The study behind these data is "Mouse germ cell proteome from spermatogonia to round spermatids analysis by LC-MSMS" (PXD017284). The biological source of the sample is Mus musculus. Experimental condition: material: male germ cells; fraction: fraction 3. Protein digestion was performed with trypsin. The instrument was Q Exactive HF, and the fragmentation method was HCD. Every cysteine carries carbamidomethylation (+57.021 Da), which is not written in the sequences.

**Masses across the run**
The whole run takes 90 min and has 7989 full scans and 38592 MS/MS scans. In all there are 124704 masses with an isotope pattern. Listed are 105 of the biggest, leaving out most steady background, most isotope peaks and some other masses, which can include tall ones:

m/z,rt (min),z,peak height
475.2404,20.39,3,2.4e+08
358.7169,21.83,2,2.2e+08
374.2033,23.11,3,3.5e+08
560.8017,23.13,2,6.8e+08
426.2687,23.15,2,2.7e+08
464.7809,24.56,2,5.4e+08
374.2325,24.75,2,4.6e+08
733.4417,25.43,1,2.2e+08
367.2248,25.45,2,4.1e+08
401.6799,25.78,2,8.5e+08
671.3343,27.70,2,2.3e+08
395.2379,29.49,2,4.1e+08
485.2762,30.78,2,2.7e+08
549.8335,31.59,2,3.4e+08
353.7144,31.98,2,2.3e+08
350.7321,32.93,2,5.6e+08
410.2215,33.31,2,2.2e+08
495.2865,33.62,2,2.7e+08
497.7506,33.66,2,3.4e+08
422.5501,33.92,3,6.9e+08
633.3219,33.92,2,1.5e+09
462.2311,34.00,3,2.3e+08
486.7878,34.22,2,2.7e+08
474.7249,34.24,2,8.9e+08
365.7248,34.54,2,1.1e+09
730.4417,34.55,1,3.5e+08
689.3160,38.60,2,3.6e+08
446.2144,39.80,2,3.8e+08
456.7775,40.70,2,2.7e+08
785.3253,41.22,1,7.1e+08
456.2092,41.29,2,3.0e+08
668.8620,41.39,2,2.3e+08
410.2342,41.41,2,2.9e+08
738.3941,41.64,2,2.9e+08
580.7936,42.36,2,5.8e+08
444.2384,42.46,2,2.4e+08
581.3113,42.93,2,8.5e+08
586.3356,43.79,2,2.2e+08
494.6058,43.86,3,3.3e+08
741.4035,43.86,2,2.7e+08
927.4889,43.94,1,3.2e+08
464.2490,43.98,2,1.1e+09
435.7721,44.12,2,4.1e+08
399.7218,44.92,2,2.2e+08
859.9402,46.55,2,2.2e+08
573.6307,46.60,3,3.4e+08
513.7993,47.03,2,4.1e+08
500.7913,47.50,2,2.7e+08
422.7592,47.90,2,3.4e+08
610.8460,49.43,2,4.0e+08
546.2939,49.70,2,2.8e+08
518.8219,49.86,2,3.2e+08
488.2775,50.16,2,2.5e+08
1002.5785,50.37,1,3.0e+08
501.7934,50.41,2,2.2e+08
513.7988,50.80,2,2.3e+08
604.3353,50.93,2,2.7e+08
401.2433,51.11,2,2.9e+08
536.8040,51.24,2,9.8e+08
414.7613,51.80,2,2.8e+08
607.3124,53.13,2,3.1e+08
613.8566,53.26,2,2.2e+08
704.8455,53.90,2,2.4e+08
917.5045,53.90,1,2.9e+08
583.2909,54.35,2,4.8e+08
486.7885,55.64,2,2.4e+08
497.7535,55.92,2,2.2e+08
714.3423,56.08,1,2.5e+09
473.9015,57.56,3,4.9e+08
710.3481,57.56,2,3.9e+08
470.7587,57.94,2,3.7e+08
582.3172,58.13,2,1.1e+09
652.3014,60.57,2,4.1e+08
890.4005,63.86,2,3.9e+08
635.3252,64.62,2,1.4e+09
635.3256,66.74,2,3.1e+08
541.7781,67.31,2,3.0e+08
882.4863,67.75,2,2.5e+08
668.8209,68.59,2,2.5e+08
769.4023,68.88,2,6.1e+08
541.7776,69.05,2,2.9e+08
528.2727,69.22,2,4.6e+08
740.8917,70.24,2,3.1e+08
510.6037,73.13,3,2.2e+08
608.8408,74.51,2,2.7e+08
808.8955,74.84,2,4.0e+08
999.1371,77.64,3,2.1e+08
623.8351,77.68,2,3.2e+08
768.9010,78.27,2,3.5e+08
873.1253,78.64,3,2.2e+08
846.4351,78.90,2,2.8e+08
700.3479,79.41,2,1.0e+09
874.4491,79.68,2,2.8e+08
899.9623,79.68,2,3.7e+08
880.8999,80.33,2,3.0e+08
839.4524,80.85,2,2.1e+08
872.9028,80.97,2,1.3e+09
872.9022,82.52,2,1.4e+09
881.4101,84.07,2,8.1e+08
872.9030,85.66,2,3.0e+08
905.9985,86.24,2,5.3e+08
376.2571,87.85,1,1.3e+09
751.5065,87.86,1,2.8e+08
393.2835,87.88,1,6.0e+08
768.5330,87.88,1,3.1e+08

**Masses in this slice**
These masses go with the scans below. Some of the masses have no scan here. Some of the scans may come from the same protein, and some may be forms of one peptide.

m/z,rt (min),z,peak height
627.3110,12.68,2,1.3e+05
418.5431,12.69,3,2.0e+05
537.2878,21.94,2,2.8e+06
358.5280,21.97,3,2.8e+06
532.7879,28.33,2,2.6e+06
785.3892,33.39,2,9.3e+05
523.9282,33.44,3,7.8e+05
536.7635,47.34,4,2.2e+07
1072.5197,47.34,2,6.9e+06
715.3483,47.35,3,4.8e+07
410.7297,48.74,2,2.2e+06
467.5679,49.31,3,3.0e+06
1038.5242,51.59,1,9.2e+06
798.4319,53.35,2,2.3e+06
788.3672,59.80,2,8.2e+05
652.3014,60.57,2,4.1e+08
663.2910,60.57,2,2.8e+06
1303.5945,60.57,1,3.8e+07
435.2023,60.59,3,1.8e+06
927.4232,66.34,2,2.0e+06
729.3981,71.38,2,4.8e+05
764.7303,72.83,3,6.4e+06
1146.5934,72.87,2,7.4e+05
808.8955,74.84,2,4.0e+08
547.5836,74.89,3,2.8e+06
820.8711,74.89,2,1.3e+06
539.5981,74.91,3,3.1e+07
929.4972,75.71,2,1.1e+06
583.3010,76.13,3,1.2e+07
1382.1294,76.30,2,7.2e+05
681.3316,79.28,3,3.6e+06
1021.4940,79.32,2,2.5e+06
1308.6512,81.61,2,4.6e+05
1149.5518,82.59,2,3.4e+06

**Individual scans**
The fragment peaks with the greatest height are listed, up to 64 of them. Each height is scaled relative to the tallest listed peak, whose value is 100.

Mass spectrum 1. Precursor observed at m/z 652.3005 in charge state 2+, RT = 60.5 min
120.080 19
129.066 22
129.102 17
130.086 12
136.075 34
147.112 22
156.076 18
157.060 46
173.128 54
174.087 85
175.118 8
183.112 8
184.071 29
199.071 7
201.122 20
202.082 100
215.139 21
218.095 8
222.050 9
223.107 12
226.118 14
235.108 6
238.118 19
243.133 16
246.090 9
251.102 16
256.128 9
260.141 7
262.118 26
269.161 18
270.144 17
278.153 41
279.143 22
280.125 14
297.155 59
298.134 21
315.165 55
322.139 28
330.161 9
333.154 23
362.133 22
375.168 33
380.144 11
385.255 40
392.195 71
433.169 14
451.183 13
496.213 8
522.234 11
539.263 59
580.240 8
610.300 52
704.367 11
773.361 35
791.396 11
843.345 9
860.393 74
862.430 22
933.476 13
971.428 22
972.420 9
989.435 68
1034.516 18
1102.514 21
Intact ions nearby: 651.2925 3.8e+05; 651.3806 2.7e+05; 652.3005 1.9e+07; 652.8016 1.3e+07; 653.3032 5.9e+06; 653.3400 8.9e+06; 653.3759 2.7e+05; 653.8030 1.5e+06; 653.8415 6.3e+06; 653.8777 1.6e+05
Putative IDs:
- NSLESYAFNMK (very high, 99%)
Annotated peaks: 202.082 [b2], 174.087 [a2], 860.393 [y7], 392.195 [y3], 989.435 [y8], 539.263 [y4], 297.155 [b3-H2O], 315.165 [b3], 173.128 [int(SL-CO)], 610.300 [y5], 278.153 [y2], 773.361 [y6], 136.075 [Imm-Y], 375.168 [y3-NH3], 184.071 [b2-H2O], 322.139 [int(SYA)], 262.118 [int(FN)], 333.154 [int(AFN)], 147.112 [y1], 362.133 [int(ESY-H2O)], 971.428 [y8-H2O], 215.139 [int(LE-CO)], 1102.514 [y9], 201.122 [int(SL)], 120.080 [Imm-F], 129.102 [y1-H2O], 243.133 [int(LE)], 251.102 [int(SY)], 451.183 [int(ESYA)], 223.107 [int(SY-CO)], 130.086 [y1-NH3], 522.234 [y4-NH3], 380.144 [int(ESY)], 246.090 [int(NM)], 183.112 [int(SL-H2O)], 218.095 [int(NM-CO)], 260.141 [y2-H2O], 235.108 [int(YA)]

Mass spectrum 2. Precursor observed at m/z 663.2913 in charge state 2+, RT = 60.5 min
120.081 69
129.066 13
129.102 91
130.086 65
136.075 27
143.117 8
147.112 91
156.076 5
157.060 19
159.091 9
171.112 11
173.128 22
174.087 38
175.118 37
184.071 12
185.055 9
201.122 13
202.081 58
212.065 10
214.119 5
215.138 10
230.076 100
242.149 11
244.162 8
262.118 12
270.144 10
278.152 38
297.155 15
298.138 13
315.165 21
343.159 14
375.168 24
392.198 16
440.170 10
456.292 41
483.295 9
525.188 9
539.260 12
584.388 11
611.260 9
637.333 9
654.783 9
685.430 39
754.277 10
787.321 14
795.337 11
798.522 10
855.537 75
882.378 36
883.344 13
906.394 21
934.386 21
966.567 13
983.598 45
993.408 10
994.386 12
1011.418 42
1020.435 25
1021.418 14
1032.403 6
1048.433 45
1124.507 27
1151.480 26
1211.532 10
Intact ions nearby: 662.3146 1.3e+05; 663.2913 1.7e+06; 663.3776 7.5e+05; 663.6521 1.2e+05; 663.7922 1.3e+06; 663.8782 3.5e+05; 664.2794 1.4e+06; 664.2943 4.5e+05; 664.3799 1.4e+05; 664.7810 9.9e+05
Putative IDs: not identified

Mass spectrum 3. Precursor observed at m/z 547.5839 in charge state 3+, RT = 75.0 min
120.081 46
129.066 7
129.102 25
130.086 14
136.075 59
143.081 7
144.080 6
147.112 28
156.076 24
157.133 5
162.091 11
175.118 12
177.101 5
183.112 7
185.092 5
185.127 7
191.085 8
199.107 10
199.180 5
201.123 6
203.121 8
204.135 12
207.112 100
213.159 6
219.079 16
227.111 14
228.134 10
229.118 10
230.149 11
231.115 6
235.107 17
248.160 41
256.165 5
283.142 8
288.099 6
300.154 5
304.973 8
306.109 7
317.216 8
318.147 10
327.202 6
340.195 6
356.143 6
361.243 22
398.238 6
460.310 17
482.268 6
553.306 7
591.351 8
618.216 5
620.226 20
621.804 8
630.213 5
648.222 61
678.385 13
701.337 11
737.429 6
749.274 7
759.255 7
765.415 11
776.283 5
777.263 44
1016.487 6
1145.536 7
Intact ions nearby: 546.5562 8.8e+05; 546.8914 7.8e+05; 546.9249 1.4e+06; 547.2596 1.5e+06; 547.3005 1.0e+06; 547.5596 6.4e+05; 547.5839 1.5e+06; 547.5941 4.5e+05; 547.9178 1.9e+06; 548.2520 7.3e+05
Putative IDs:
- SFYPEEVSSMVLTK with an aluminium ion in place of three protons (+23.958 Da) (unlocalised) (high, 90%)
Annotated peaks: 207.112 [a2], 136.075 [Imm-Y], 120.081 [Imm-F], 777.263 [b6], 248.160 [y2], 147.112 [y1], 129.102 [y1-H2O], 361.243 [y3], 235.107 [b2], 460.310 [y4], 219.079 [int(SM)], 130.086 [y1-NH3], 678.385 [y6], 230.149 [y2-H2O], 765.415 [y7], 318.147 [int(SMV)], 191.085 [int(SM-CO)], 591.351 [y5], 203.121 [int(MV-CO)], 749.274 [a6], 759.255 [b6-H2O], 306.109 [int(SSM)], 213.159 [int(VL)], 231.115 [int(MV)], 288.099 [int(SSM-H2O)]

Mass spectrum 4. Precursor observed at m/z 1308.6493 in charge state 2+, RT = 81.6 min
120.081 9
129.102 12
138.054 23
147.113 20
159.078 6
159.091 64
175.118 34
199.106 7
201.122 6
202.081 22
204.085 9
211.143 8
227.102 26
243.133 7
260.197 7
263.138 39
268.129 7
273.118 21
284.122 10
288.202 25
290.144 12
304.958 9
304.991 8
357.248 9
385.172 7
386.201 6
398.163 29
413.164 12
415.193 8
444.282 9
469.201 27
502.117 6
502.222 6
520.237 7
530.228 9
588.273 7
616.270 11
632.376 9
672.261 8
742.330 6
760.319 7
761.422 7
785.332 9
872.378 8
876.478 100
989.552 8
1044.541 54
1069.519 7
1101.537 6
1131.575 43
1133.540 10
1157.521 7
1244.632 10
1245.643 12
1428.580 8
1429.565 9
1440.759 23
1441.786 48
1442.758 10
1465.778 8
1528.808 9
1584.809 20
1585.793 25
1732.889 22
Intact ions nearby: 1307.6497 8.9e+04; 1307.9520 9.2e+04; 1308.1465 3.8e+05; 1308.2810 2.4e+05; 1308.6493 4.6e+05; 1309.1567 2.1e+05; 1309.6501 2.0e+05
Putative IDs:
- EVWPEGNAFGSPVISPGEEMQLLK via the M+2 peak (high, 85%)
- something else (very low, 15%)
Annotated peaks: 159.091 [Imm-W], 1044.541 [y9], 1131.575 [y10], 398.163 [int(PEGN)], 469.201 [int(PEGNA)], 1440.759 [y13], 1584.809 [y15], 147.113 [y1], 129.102 [y1-H2O], 413.164 [int(PGEE)], 1245.643 [y11 M+1], 616.270 [int(PEGNAF)], 1244.632 [y11], 284.122 [int(PEG)], 120.081 [Imm-F], 632.376 [y5], 415.193 [b3], 672.261 [int(PGEEMQ)], 761.422 [y6], 260.197 [y2], 201.122 [a2]

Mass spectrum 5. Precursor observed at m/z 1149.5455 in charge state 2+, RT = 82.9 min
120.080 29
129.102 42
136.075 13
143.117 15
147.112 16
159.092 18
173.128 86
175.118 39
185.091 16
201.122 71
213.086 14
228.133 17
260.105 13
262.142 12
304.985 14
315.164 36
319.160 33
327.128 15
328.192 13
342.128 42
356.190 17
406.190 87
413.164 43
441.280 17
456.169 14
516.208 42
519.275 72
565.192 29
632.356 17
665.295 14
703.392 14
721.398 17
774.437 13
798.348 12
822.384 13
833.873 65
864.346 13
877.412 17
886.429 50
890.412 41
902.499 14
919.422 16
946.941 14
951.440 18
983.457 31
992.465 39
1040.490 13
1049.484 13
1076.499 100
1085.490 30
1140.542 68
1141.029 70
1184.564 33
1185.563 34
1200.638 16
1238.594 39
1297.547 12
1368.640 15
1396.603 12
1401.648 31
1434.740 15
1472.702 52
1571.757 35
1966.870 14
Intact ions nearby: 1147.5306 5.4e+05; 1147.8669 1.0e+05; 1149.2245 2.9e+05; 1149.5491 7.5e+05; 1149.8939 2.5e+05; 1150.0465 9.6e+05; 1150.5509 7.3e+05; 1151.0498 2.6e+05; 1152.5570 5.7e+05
Putative IDs:
- SINPDEAVAYGAAVQAAILSGDK with a calcium ion in place of two protons (+37.947 Da) (unlocalised) (high, 90%)
Annotated peaks: 406.190 [y4], 173.128 [a2], 519.275 [y5], 201.122 [b2], 1141.029 [p-NH3(2+)], 1140.542 [p-H2O(2+)], 129.102 [y1-H2O], 992.465 [y20(2+)], 315.164 [b3], 319.160 [y3], 983.457 [y20-H2O(2+)], 565.192 [b5], 228.133 [int(IN)], 632.356 [y6], 147.112 [y1], 1200.638 [y13], 1434.740 [y15], 1966.870 [y20-NH3], 703.392 [y7], 902.499 [y9], 774.437 [y8], 864.346 [b8], 1049.484 [y21(2+)], 1040.490 [y21-H2O(2+)], 136.075 [Imm-Y], 262.142 [y2], 1396.603 [b14], 1297.547 [b13]

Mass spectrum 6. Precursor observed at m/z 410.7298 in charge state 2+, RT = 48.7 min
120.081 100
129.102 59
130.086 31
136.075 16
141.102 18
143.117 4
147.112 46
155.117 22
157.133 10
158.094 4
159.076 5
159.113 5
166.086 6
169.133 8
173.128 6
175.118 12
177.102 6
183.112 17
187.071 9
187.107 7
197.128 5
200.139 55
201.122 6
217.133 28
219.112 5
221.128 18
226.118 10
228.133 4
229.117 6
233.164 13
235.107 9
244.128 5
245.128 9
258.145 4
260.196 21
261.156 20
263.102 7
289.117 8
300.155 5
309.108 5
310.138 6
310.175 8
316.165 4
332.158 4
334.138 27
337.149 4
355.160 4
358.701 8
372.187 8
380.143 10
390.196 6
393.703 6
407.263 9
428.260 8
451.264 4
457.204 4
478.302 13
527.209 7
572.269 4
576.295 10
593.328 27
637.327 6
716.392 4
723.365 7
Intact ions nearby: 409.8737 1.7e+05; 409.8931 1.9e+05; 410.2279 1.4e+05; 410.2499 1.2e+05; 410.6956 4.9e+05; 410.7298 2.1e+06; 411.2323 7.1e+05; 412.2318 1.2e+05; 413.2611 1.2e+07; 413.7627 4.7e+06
Putative IDs:
- NIDAFIK (very high, 99%)
Annotated peaks: 120.081 [Imm-F], 129.102 [y1-H2O], 200.139 [a2], 147.112 [y1], 130.086 [y1-NH3], 334.138 [int(DAF)], 593.328 [y5], 260.196 [y2], 478.302 [y4], 576.295 [y5-NH3], 407.263 [y3], 300.155 [int(IDA)], 228.133 [b2]

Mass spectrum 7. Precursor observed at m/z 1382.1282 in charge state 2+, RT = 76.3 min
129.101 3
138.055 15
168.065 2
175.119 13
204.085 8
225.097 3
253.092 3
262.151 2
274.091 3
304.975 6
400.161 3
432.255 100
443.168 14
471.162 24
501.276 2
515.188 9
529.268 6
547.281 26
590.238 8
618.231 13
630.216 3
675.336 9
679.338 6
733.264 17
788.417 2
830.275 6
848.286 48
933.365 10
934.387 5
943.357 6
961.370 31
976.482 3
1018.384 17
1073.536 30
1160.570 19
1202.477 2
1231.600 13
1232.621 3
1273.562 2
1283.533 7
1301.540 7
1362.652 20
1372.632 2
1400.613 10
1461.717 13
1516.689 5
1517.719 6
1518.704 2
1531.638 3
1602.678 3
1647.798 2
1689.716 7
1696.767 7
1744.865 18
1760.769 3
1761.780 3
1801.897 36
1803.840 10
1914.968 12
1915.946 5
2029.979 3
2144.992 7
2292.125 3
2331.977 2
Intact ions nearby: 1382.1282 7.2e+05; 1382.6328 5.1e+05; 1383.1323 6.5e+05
Putative IDs:
- SMDHFDDIGPSVVMASPGMIQN(deam)GLSR via the M+1 peak (high, 90%)
Annotated peaks: 432.255 [y4], 848.286 [b7], 1801.897 [y18], 961.370 [b8], 1073.536 [y10], 547.281 [y5], 471.162 [b4], 1362.652 [y13], 1160.570 [y11], 1744.865 [y17], 1018.384 [b9], 733.264 [b6], 443.168 [a4], 618.231 [b5], 1461.717 [y14], 1231.600 [y12], 175.119 [y1], 1914.968 [y19], 1400.613 [b13], 515.188 [int(DHFD)], 675.336 [y6], 590.238 [a5], 1283.533 [b12-H2O], 1301.540 [b12], 1689.716 [b16], 2144.992 [y21], 830.275 [b7-H2O], 529.268 [y5-H2O], 943.357 [b8-H2O], 225.097 [int(DH-CO)], 2029.979 [y20], 1531.638 [b14], 1602.678 [b15], 253.092 [int(DH)], 400.161 [int(DHF)], 2292.125 [y22], 976.482 [y9], 1202.477 [b11], 788.417 [y7], 1647.798 [y16], 1372.632 [p-H2O(2+)], 262.151 [y2]

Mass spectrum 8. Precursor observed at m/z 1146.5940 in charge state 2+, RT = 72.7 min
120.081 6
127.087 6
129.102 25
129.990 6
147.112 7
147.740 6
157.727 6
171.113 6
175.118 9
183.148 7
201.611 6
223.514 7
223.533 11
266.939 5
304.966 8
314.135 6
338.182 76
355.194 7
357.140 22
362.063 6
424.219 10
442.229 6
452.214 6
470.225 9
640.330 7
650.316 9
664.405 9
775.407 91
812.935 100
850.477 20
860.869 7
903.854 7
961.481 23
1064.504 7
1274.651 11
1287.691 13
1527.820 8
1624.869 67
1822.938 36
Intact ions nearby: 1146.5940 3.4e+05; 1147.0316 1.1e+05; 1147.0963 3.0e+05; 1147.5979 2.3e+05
Putative IDs:
- DSGPLPTPPGVSLLGEPPKDYR (high, 90%)
Annotated peaks: 812.935 [y15(2+)], 775.407 [y6], 338.182 [y2], 1624.869 [y15], 1822.938 [y17], 961.481 [y8], 357.140 [b4], 1274.651 [y11], 470.225 [b5], 650.316 [b7-H2O], 175.118 [y1], 1527.820 [y14], 452.214 [b5-H2O], 171.113 [int(LG)], 442.229 [a5]

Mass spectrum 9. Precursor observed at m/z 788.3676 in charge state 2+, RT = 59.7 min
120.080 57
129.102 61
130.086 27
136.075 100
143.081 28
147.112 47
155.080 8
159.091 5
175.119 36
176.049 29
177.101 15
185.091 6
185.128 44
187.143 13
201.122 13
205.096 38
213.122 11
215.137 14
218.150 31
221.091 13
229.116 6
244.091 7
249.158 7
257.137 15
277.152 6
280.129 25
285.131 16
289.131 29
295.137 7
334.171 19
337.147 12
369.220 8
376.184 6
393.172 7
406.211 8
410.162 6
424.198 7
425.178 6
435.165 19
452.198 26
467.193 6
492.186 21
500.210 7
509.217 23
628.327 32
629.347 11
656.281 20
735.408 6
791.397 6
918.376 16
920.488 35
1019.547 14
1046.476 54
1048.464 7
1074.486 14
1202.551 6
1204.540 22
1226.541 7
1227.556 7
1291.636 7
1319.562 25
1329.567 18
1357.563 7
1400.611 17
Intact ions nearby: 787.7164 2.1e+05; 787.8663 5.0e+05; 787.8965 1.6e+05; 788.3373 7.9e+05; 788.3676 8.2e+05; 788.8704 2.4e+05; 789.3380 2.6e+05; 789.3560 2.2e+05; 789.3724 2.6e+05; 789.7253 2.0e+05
Putative IDs: unassigned

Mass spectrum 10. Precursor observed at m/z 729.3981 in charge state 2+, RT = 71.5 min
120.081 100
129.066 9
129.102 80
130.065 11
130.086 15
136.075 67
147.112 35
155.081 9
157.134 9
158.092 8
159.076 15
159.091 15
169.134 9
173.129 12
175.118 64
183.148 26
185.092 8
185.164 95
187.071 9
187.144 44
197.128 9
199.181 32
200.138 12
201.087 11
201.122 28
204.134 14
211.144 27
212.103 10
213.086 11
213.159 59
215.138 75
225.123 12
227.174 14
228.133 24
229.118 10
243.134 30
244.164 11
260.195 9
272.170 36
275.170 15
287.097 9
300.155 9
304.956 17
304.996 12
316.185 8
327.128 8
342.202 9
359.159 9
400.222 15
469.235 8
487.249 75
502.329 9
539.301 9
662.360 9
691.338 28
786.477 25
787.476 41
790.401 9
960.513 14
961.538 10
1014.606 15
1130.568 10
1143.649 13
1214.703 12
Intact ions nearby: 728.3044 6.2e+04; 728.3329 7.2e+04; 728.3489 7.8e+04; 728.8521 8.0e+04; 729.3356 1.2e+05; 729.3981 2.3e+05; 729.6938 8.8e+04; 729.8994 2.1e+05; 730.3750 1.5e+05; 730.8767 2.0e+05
Putative IDs:
- VIADVGLVGFPN(deam)AGK (very high, 98%)
Annotated peaks: 120.081 [Imm-F], 185.164 [a2], 129.102 [y1-H2O], 487.249 [y5], 213.159 [b2], 147.112 [y1], 691.338 [y7], 130.086 [y1-NH3], 275.170 [y3], 204.134 [y2], 960.513 [y10], 790.401 [y8], 300.155 [int(IAD)]

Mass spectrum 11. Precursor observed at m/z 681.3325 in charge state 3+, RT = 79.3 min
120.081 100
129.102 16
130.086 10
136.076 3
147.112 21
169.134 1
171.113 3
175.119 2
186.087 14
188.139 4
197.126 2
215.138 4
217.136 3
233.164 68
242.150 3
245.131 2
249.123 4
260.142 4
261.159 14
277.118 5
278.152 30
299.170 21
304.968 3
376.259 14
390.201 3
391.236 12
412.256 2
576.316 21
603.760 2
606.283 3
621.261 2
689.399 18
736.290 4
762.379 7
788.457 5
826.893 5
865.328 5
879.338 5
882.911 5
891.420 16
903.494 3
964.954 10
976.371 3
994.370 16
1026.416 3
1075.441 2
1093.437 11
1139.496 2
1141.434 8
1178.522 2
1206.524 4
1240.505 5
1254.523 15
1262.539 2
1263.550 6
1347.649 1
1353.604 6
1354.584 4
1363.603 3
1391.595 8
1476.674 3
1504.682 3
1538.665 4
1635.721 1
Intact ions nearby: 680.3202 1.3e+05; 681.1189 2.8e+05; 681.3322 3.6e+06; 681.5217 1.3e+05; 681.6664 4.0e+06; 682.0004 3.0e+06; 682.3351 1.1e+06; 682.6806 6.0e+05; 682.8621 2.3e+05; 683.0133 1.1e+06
Putative IDs:
- LFEEFRDSDDVLGQIMK (very high, 99%)
Annotated peaks: 120.081 [Imm-F], 233.164 [a2], 278.152 [y2], 299.170 [int(LGQ)], 576.316 [y5], 147.112 [y1], 689.399 [y6], 891.420 [y15(2+)], 129.102 [y1-H2O], 1254.523 [b10], 261.159 [b2], 186.087 [int(GQ)], 391.236 [y3], 130.086 [y1-NH3], 964.954 [y16(2+)], 762.379 [y13(2+)], 1353.604 [b11], 826.893 [y14(2+)], 277.118 [int(FE)], 249.123 [int(FE-CO)], 260.142 [y2-H2O], 217.136 [int(IM-CO)], 903.494 [y8], 390.201 [b3], 171.113 [int(LG)], 242.150 [int(QI)], 412.256 [int(LGQI)], 245.131 [int(IM)], 1139.496 [b9]

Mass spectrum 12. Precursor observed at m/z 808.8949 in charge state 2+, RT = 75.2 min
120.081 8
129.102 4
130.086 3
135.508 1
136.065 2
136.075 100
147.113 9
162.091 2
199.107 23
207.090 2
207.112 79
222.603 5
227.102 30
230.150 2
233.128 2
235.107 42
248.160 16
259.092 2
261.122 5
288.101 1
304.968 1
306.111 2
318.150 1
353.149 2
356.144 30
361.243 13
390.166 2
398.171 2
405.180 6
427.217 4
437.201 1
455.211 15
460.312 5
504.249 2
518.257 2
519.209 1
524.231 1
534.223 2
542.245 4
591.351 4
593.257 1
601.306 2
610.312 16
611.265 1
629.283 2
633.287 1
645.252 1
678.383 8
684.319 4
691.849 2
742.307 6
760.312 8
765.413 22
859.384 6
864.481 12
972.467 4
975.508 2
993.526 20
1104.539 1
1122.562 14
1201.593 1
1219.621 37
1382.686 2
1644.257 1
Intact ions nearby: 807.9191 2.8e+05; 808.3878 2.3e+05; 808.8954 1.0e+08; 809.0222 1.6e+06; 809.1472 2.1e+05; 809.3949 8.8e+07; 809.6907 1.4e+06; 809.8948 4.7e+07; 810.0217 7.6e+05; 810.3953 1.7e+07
Against scan 3, the neutral mass is about 23.95 Da lighter. The peaks in common include that scan's b2, y1, y2, y3, y4, y5, y6 and y7.
Putative IDs:
- SFYPEEVSSMVLTK (very high, 99%)
Annotated peaks: 136.075 [Imm-Y], 207.112 [a2], 235.107 [b2], 1219.621 [y11], 227.102 [int(PE)], 356.144 [int(PEE)], 199.107 [int(PE-CO)], 765.413 [y7], 993.526 [y9], 248.160 [y2], 610.312 [y11(2+)], 455.211 [int(PEEV)], 1122.562 [y10], 361.243 [y3], 864.481 [y8], 147.113 [y1], 678.383 [y6], 120.081 [Imm-F], 405.180 [int(VSSM)], 460.312 [y4], 261.122 [int(YP)], 129.102 [y1-H2O], 542.245 [int(PEEVS)], 591.351 [y5], 130.086 [y1-NH3], 601.306 [y11-H2O(2+)], 233.128 [int(YP-CO)], 398.171 [b3], 230.150 [y2-H2O], 1382.686 [y12], 306.111 [int(SSM)], 975.508 [y9-H2O], 259.092 [int(EE)], 691.849 [y12(2+)], 390.166 [int(YPE)], 288.101 [int(SSM-H2O)], 519.209 [int(YPEE)], 318.150 [int(SMV)]

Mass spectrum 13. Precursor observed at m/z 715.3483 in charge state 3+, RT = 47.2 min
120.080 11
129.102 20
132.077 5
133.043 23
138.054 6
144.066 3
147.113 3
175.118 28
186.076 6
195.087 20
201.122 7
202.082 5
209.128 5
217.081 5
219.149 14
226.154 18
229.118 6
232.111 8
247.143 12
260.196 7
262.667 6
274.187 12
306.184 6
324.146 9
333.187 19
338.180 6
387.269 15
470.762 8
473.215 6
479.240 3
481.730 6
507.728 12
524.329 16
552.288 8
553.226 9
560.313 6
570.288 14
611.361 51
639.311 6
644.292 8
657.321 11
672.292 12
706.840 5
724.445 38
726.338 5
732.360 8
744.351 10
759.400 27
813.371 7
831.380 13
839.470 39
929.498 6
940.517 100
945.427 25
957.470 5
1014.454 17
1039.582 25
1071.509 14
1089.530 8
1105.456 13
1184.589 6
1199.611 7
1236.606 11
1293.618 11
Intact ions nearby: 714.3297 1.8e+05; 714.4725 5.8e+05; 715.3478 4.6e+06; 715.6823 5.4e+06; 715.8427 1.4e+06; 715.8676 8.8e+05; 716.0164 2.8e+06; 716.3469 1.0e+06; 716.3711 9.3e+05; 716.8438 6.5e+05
Putative IDs:
- KPTDGASSSNCVTDISHLVR (very high, 99%)
Annotated peaks: 940.517 [y8], 611.361 [y5], 839.470 [y7], 724.445 [y6], 175.118 [y1], 1039.582 [y9], 945.427 [b10], 133.043 [Imm-C(cam)], 226.154 [b2], 524.329 [y4], 387.269 [y3], 570.288 [b6], 831.380 [b9], 1105.456 [b11], 274.187 [y2], 657.321 [b7], 744.351 [b8], 553.226 [b11(2+)], 470.762 [y8(2+)], 1199.611 [y10], 201.122 [int(VT)], 813.371 [b9-H2O], 306.184 [y5(2+)], 338.180 [int(ISH)], 229.118 [int(DI)], 473.215 [b10(2+)], 262.667 [y4(2+)], 639.311 [b7-H2O], 202.082 [int(SN)], 209.128 [b2-NH3], 217.081 [int(TD)], 726.338 [b8-H2O]
Looks chimeric with: HGFCGIPITDTGR, charge 2, m/z 715.84; its peaks: 195.087 [b2], 333.187 [y3], 672.292 [b6], 759.400 [y7], 929.498 [y9], 1089.530 [y10], 1236.606 [y11], 1293.618 [y12]

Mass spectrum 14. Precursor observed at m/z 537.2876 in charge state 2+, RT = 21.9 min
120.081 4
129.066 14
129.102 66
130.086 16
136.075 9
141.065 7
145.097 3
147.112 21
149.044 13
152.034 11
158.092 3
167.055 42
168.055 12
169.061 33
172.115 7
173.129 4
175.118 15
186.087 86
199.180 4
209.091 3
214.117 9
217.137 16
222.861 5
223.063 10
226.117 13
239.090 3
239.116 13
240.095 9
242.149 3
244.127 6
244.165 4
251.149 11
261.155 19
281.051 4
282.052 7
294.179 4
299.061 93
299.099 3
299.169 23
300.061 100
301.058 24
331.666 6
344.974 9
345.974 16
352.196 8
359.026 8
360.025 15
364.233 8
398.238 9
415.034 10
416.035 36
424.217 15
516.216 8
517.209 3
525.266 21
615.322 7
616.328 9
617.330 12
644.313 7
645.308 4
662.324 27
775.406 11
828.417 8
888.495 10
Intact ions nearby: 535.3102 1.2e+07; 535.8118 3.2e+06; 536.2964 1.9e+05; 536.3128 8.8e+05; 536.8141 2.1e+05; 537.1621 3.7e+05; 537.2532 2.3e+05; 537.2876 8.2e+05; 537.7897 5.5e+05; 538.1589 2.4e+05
Putative IDs:
- GQLIHTYNK (very high, 99%)
Annotated peaks: 186.087 [b2], 129.102 [y1-H2O], 169.061 [b2-NH3], 662.324 [y5], 299.169 [b3], 147.112 [y1], 525.266 [y4], 261.155 [y2], 130.086 [y1-NH3], 424.217 [y3], 775.406 [y6], 888.495 [y7], 136.075 [Imm-Y], 516.216 [int(HTYN)], 364.233 [int(LIH)], 352.196 [int(IHT)], 644.313 [y5-H2O], 244.127 [y2-NH3], 331.666 [y5(2+)], 158.092 [a2]

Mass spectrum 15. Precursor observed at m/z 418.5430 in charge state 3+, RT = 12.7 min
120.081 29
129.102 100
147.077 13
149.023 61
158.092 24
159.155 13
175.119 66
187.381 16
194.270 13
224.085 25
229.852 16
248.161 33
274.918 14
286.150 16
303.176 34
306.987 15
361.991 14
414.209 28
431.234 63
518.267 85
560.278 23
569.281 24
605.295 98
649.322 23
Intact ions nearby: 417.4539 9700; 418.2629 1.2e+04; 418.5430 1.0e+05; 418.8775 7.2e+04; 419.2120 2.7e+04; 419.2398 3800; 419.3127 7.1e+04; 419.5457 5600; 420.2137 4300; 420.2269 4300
Putative IDs:
- KQFSSASSQQR (very high, 99%)
Annotated peaks: 605.295 [y5], 518.267 [y4], 175.119 [y1], 431.234 [y3], 303.176 [y2], 120.081 [b2-H2O(2+)], 414.209 [y3-NH3], 158.092 [y1-NH3], 649.322 [b6], 560.278 [b5-H2O], 286.150 [y2-NH3]

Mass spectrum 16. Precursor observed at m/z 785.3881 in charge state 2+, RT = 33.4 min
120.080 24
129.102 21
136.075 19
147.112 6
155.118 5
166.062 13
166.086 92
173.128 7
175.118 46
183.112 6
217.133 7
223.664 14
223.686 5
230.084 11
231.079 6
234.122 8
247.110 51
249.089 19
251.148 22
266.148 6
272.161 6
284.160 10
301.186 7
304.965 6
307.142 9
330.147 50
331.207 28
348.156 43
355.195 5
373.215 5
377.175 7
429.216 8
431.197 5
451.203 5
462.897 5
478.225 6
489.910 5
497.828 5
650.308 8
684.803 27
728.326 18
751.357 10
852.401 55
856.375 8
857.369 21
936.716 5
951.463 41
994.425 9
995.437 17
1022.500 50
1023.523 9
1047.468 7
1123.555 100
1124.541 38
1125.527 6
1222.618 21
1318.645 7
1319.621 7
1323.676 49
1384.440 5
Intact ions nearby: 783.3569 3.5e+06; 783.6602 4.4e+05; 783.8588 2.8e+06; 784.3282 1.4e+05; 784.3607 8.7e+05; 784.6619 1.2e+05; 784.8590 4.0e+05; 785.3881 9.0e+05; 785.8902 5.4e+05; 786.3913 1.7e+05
Putative IDs:
- VM(ox)TVTAVTTTATSDR (very high, 99%)
Annotated peaks: 1123.555 [y11], 852.401 [y8], 247.110 [b2], 330.147 [b3-H2O], 1022.500 [y10], 1323.676 [y13], 175.118 [y1], 348.156 [b3], 951.463 [y9], 1222.618 [y12], 249.089 [int(M(ox)T)], 751.357 [y7], 284.160 [b3-CH4SO], 429.216 [b4-H2O], 650.308 [y6], 377.175 [y3], 231.079 [int(M(ox)T-H2O)], 183.112 [b2-CH4SO], 478.225 [y4], 272.161 [int(VTA)]

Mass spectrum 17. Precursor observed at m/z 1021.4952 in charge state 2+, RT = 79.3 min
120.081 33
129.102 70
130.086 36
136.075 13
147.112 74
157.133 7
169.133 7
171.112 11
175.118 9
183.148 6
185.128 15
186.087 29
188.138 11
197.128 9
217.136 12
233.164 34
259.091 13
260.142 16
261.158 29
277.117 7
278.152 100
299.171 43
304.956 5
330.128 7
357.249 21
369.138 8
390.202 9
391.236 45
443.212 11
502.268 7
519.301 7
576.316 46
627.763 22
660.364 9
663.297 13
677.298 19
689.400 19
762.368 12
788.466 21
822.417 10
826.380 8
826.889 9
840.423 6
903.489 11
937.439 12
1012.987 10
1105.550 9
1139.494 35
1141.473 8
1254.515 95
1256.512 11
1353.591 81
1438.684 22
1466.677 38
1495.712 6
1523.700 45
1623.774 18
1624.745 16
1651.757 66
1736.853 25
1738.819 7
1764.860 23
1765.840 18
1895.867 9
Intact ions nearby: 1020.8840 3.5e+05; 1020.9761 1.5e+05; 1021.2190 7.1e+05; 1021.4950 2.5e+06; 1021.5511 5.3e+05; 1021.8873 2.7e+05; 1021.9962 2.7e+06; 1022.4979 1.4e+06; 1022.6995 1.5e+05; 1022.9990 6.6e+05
The same neutral mass as scan 11, in a different charge state and at about the same time. Shared peaks include that scan's b11, y1, y2, y3, y5, y6, y8 and y14(2+).
Putative IDs:
- LFEEFRDSDDVLGQIMK (very high, 99%)
Annotated peaks: 278.152 [y2], 1254.515 [b10], 1353.591 [b11], 147.112 [y1], 129.102 [y1-H2O], 1651.757 [b14], 576.316 [y5], 391.236 [y3], 1523.700 [b13], 299.171 [int(LGQ)], 1466.677 [b12], 130.086 [y1-NH3], 1139.494 [b9], 233.164 [a2], 120.081 [Imm-F], 186.087 [int(GQ)], 261.158 [b2], 627.763 [b10(2+)], 1438.684 [a12], 788.466 [y7], 689.400 [y6], 677.298 [b11(2+)], 260.142 [y2-H2O], 259.091 [int(EE)], 937.439 [b7], 903.489 [y8], 171.112 [int(LG)], 443.212 [int(DDVL)], 1012.987 [p-NH3(2+)], 822.417 [b6], 1895.867 [b16], 390.202 [b3], 1105.550 [y10], 826.889 [y14(2+)], 826.380 [b14(2+)], 519.301 [y4], 277.117 [int(FE)], 502.268 [y4-NH3], 330.128 [int(DDV)]

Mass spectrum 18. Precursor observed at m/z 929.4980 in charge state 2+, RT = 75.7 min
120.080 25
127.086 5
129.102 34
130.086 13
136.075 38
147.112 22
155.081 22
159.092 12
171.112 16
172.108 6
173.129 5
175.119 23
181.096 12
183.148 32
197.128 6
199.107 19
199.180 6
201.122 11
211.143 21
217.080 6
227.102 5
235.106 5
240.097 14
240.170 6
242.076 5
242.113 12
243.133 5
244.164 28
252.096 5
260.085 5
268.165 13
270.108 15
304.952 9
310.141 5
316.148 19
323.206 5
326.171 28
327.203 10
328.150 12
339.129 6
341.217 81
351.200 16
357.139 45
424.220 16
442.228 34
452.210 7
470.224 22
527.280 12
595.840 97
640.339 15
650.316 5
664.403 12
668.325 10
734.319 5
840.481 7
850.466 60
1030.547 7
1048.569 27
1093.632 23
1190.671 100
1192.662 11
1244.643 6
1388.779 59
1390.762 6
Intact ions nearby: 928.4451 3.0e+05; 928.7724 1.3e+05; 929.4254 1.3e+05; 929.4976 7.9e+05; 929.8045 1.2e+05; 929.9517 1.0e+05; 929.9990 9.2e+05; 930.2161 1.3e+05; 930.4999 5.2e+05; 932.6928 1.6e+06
Compared with scan 8, the neutral mass is about 434.19 Da lighter. The peaks in common include scan 8's b4 and b5. Moved by the same mass, divided by the ion's charge: scan 8's y6 to 341.217 (y3 here), y8 to 527.280 (y5 here), y14 to 1093.632 (y11 here), y15 to 1190.671 (y12 here), y15(2+) to 595.840 (y12(2+) here).
Putative IDs:
- DSGPLPTPPGVSLLGEPPK (very high, 99%)
Annotated peaks: 1190.671 [y12], 595.840 [y12(2+)], 341.217 [y3], 1388.779 [y14], 357.139 [b4], 129.102 [y1-H2O], 442.228 [a5], 183.148 [int(PL-CO)], 244.164 [y2], 1093.632 [y11], 155.081 [int(GP)], 147.112 [y1], 470.224 [b5], 211.143 [int(PL)], 199.107 [int(PT)], 351.200 [int(PPGV)], 171.112 [int(LG)], 268.165 [int(GPL)], 130.086 [y1-NH3], 181.096 [int(PT-H2O)], 527.280 [y5], 242.113 [int(SGP)], 201.122 [int(SL)], 668.325 [b7], 452.210 [b5-H2O], 840.481 [y8], 339.129 [b4-H2O], 127.086 [int(GP-CO)], 323.206 [y3-H2O], 650.316 [b7-H2O], 242.076 [b3-H2O], 173.129 [int(SL-CO)], 227.102 [int(EP)], 260.085 [b3]

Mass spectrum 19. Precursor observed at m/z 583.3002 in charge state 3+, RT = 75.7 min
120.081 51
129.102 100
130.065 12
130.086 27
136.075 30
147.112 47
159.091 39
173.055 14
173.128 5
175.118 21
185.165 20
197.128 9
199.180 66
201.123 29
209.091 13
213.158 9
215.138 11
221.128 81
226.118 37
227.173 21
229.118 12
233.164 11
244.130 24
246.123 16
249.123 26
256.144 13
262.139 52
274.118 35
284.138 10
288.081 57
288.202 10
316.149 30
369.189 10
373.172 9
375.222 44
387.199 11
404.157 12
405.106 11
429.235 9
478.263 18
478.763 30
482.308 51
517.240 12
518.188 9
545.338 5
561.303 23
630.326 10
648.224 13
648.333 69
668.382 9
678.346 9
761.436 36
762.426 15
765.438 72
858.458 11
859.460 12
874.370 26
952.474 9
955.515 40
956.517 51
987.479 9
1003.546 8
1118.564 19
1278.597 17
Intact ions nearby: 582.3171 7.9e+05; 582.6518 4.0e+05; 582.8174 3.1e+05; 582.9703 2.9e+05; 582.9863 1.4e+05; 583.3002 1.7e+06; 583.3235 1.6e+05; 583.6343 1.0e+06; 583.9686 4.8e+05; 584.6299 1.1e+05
Putative IDs:
- ILDKCN(deam)EIISWLDK (high, 95%)
Annotated peaks: 129.102 [y1-H2O], 648.333 [y5], 199.180 [a2], 262.139 [y2], 147.112 [y1], 375.222 [y3], 159.091 [Imm-W], 130.086 [y1-NH3], 244.130 [y2-H2O], 561.303 [y4], 227.173 [b2], 1118.564 [y9], 1278.597 [y10], 404.157 [int(DKC)], 517.240 [int(LDKC)], 405.106 [int(CN(deam)E)], 387.199 [int(ISW)], 369.189 [int(ISW-H2O)], 630.326 [b5], 518.188 [int(CN(deam)EI)], 987.479 [b8], 1003.546 [y8]

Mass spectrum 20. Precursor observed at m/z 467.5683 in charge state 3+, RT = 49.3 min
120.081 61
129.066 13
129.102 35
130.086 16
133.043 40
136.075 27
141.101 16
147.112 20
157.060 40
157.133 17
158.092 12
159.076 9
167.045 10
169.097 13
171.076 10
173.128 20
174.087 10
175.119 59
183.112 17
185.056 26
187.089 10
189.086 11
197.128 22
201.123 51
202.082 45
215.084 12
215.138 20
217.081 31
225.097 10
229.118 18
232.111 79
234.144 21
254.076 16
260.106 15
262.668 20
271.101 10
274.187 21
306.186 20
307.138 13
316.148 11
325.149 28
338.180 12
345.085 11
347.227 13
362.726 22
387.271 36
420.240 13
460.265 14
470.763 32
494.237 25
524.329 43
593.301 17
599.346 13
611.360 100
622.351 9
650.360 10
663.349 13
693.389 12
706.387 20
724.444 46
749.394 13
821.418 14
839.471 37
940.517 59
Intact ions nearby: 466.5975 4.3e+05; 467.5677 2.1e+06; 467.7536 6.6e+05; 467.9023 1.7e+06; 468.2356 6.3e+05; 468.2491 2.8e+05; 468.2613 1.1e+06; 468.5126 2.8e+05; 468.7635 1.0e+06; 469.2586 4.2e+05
Compared with scan 13, the neutral mass is about 743.34 Da lighter. The peaks in common include scan 13's y4, y4(2+), y5, y5(2+), y6, y7, y8 and y8(2+). Shifted by that mass: scan 13's b10 to 202.082 (b2 here).
Putative IDs:
- SNCVTDISHLVR (very high, 99%)
Annotated peaks: 611.360 [y5], 175.119 [y1], 940.517 [y8], 724.444 [y6], 202.082 [b2], 524.329 [y4], 133.043 [Imm-C(cam)], 839.471 [y7], 387.271 [y3], 470.763 [y8(2+)], 185.056 [b2-NH3], 362.726 [y6(2+)], 274.187 [y2], 262.668 [y4(2+)], 306.186 [y5(2+)], 420.240 [y7(2+)], 158.092 [y1-NH3], 338.180 [int(ISH)], 316.148 [int(VTD)], 345.085 [b3-NH3], 174.087 [a2]

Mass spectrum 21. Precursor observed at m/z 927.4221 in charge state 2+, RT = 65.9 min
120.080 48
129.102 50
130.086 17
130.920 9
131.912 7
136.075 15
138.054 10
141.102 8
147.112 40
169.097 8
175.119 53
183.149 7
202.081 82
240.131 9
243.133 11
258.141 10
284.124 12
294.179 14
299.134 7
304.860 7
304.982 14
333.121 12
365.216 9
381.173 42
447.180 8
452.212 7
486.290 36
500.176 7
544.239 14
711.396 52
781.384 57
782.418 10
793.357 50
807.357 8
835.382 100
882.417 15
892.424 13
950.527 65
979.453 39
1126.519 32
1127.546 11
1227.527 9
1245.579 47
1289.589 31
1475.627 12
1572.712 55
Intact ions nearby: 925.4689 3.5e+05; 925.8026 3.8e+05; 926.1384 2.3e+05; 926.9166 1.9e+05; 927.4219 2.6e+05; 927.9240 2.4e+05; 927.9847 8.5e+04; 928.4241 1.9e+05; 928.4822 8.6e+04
Putative IDs:
- SNMFGAPEHTPDFGAFK via the M+1 peak (high, 85%)
- something else (very low, 15%)
Annotated peaks: 202.081 [b2], 781.384 [y7], 129.102 [y1-H2O], 120.080 [Imm-F], 1245.579 [y11], 147.112 [y1], 130.086 [y1-NH3], 294.179 [y2], 333.121 [b3], 365.216 [y3]

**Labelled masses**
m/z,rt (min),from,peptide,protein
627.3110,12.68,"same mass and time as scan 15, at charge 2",KQFSSASSQQR,Eif2b3
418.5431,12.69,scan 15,KQFSSASSQQR,Eif2b3
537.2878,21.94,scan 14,GQLIHTYNK,Nt5c3b
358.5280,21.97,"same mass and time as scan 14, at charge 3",GQLIHTYNK,Nt5c3b
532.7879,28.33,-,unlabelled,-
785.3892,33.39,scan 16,VM(ox)TVTAVTTTATSDR,Hdgfl2
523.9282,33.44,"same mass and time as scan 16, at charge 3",VM(ox)TVTAVTTTATSDR,Hdgfl2
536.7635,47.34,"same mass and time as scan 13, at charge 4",KPTDGASSSNCVTDISHLVR,Nasp
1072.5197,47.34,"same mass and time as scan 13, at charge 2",KPTDGASSSNCVTDISHLVR,Nasp
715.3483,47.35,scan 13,KPTDGASSSNCVTDISHLVR,Nasp
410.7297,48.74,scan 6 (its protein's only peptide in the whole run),NIDAFIK,Mitochondrial protein C2orf69 homolog (Q9D9H8) (rests on one peptide)
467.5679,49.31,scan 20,SNCVTDISHLVR,Nasp
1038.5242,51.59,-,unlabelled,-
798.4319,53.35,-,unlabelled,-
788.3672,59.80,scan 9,unlabelled,-
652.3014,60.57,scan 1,NSLESYAFNMK,Hspa8
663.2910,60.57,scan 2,unlabelled,-
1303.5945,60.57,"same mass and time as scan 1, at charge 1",NSLESYAFNMK,Hspa8
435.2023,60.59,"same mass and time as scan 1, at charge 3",NSLESYAFNMK,Hspa8
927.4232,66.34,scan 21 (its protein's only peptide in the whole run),SNMFGAPEHTPDFGAFK via the M+1 peak,Mitochondrial protein C2orf69 homolog (Q9D9H8) (rests on one peptide)
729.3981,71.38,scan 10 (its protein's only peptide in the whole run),VIADVGLVGFPN(deam)AGK,Gtpbp10 (rests on one peptide)
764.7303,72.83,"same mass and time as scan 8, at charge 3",DSGPLPTPPGVSLLGEPPKDYR,Raver1
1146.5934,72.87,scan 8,DSGPLPTPPGVSLLGEPPKDYR,Raver1
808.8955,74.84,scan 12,SFYPEEVSSMVLTK,Hspa8
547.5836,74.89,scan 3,SFYPEEVSSMVLTK with an aluminium ion in place of three protons (+23.958 Da) (unlocalised),Hspa8
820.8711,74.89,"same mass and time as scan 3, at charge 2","SFYPEEVSSMVLTK and an aluminium ion in place of three protons (+23.958 Da), position not fixed by the fragments",Hspa8
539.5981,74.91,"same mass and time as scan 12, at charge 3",SFYPEEVSSMVLTK,Hspa8
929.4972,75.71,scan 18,DSGPLPTPPGVSLLGEPPK,Raver1
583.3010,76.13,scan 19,ILDKCN(deam)EIISWLDK,Hspa8
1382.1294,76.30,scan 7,SMDHFDDIGPSVVMASPGMIQN(deam)GLSR via the M+1 peak,Cpsf3
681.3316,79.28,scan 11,LFEEFRDSDDVLGQIMK,Timeless
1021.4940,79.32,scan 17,LFEEFRDSDDVLGQIMK,Timeless
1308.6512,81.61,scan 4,EVWPEGNAFGSPVISPGEEMQLLK via the M+2 peak,Timeless
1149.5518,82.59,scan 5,SINPDEAVAYGAAVQAAILSGDK with a calcium ion in place of two protons (+37.947 Da) (unlocalised),Hspa8

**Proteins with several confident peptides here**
- Scans 1, 3, 5, 12 and 19: 4 peptides of Heat shock cognate 71 kDa protein (Hspa8, P63017). These scans cover residues 113-126, 362-384, 540-550 and 570-583 of its 646 residues.
- Scans 4, 11 and 17: 2 peptides of Protein timeless homolog (Timeless, Q9R1X4). These scans cover residues 620-643 and 895-911 of its 1197 residues.
- Scans 6 and 21: 2 peptides of Mitochondrial protein C2orf69 homolog (Q9D9H8). These scans cover residues 150-166 and 265-271 of its 365 residues.
- Scans 8 and 18: 2 peptides of Ribonucleoprotein PTB-binding 1 (Raver1, Q9CW46). These scans cover residues 488-509 of its 748 residues.
- Scans 13 and 20: 2 peptides of Nuclear autoantigenic sperm protein (Nasp, Q99MD9). These scans cover residues 684-703 of its 773 residues.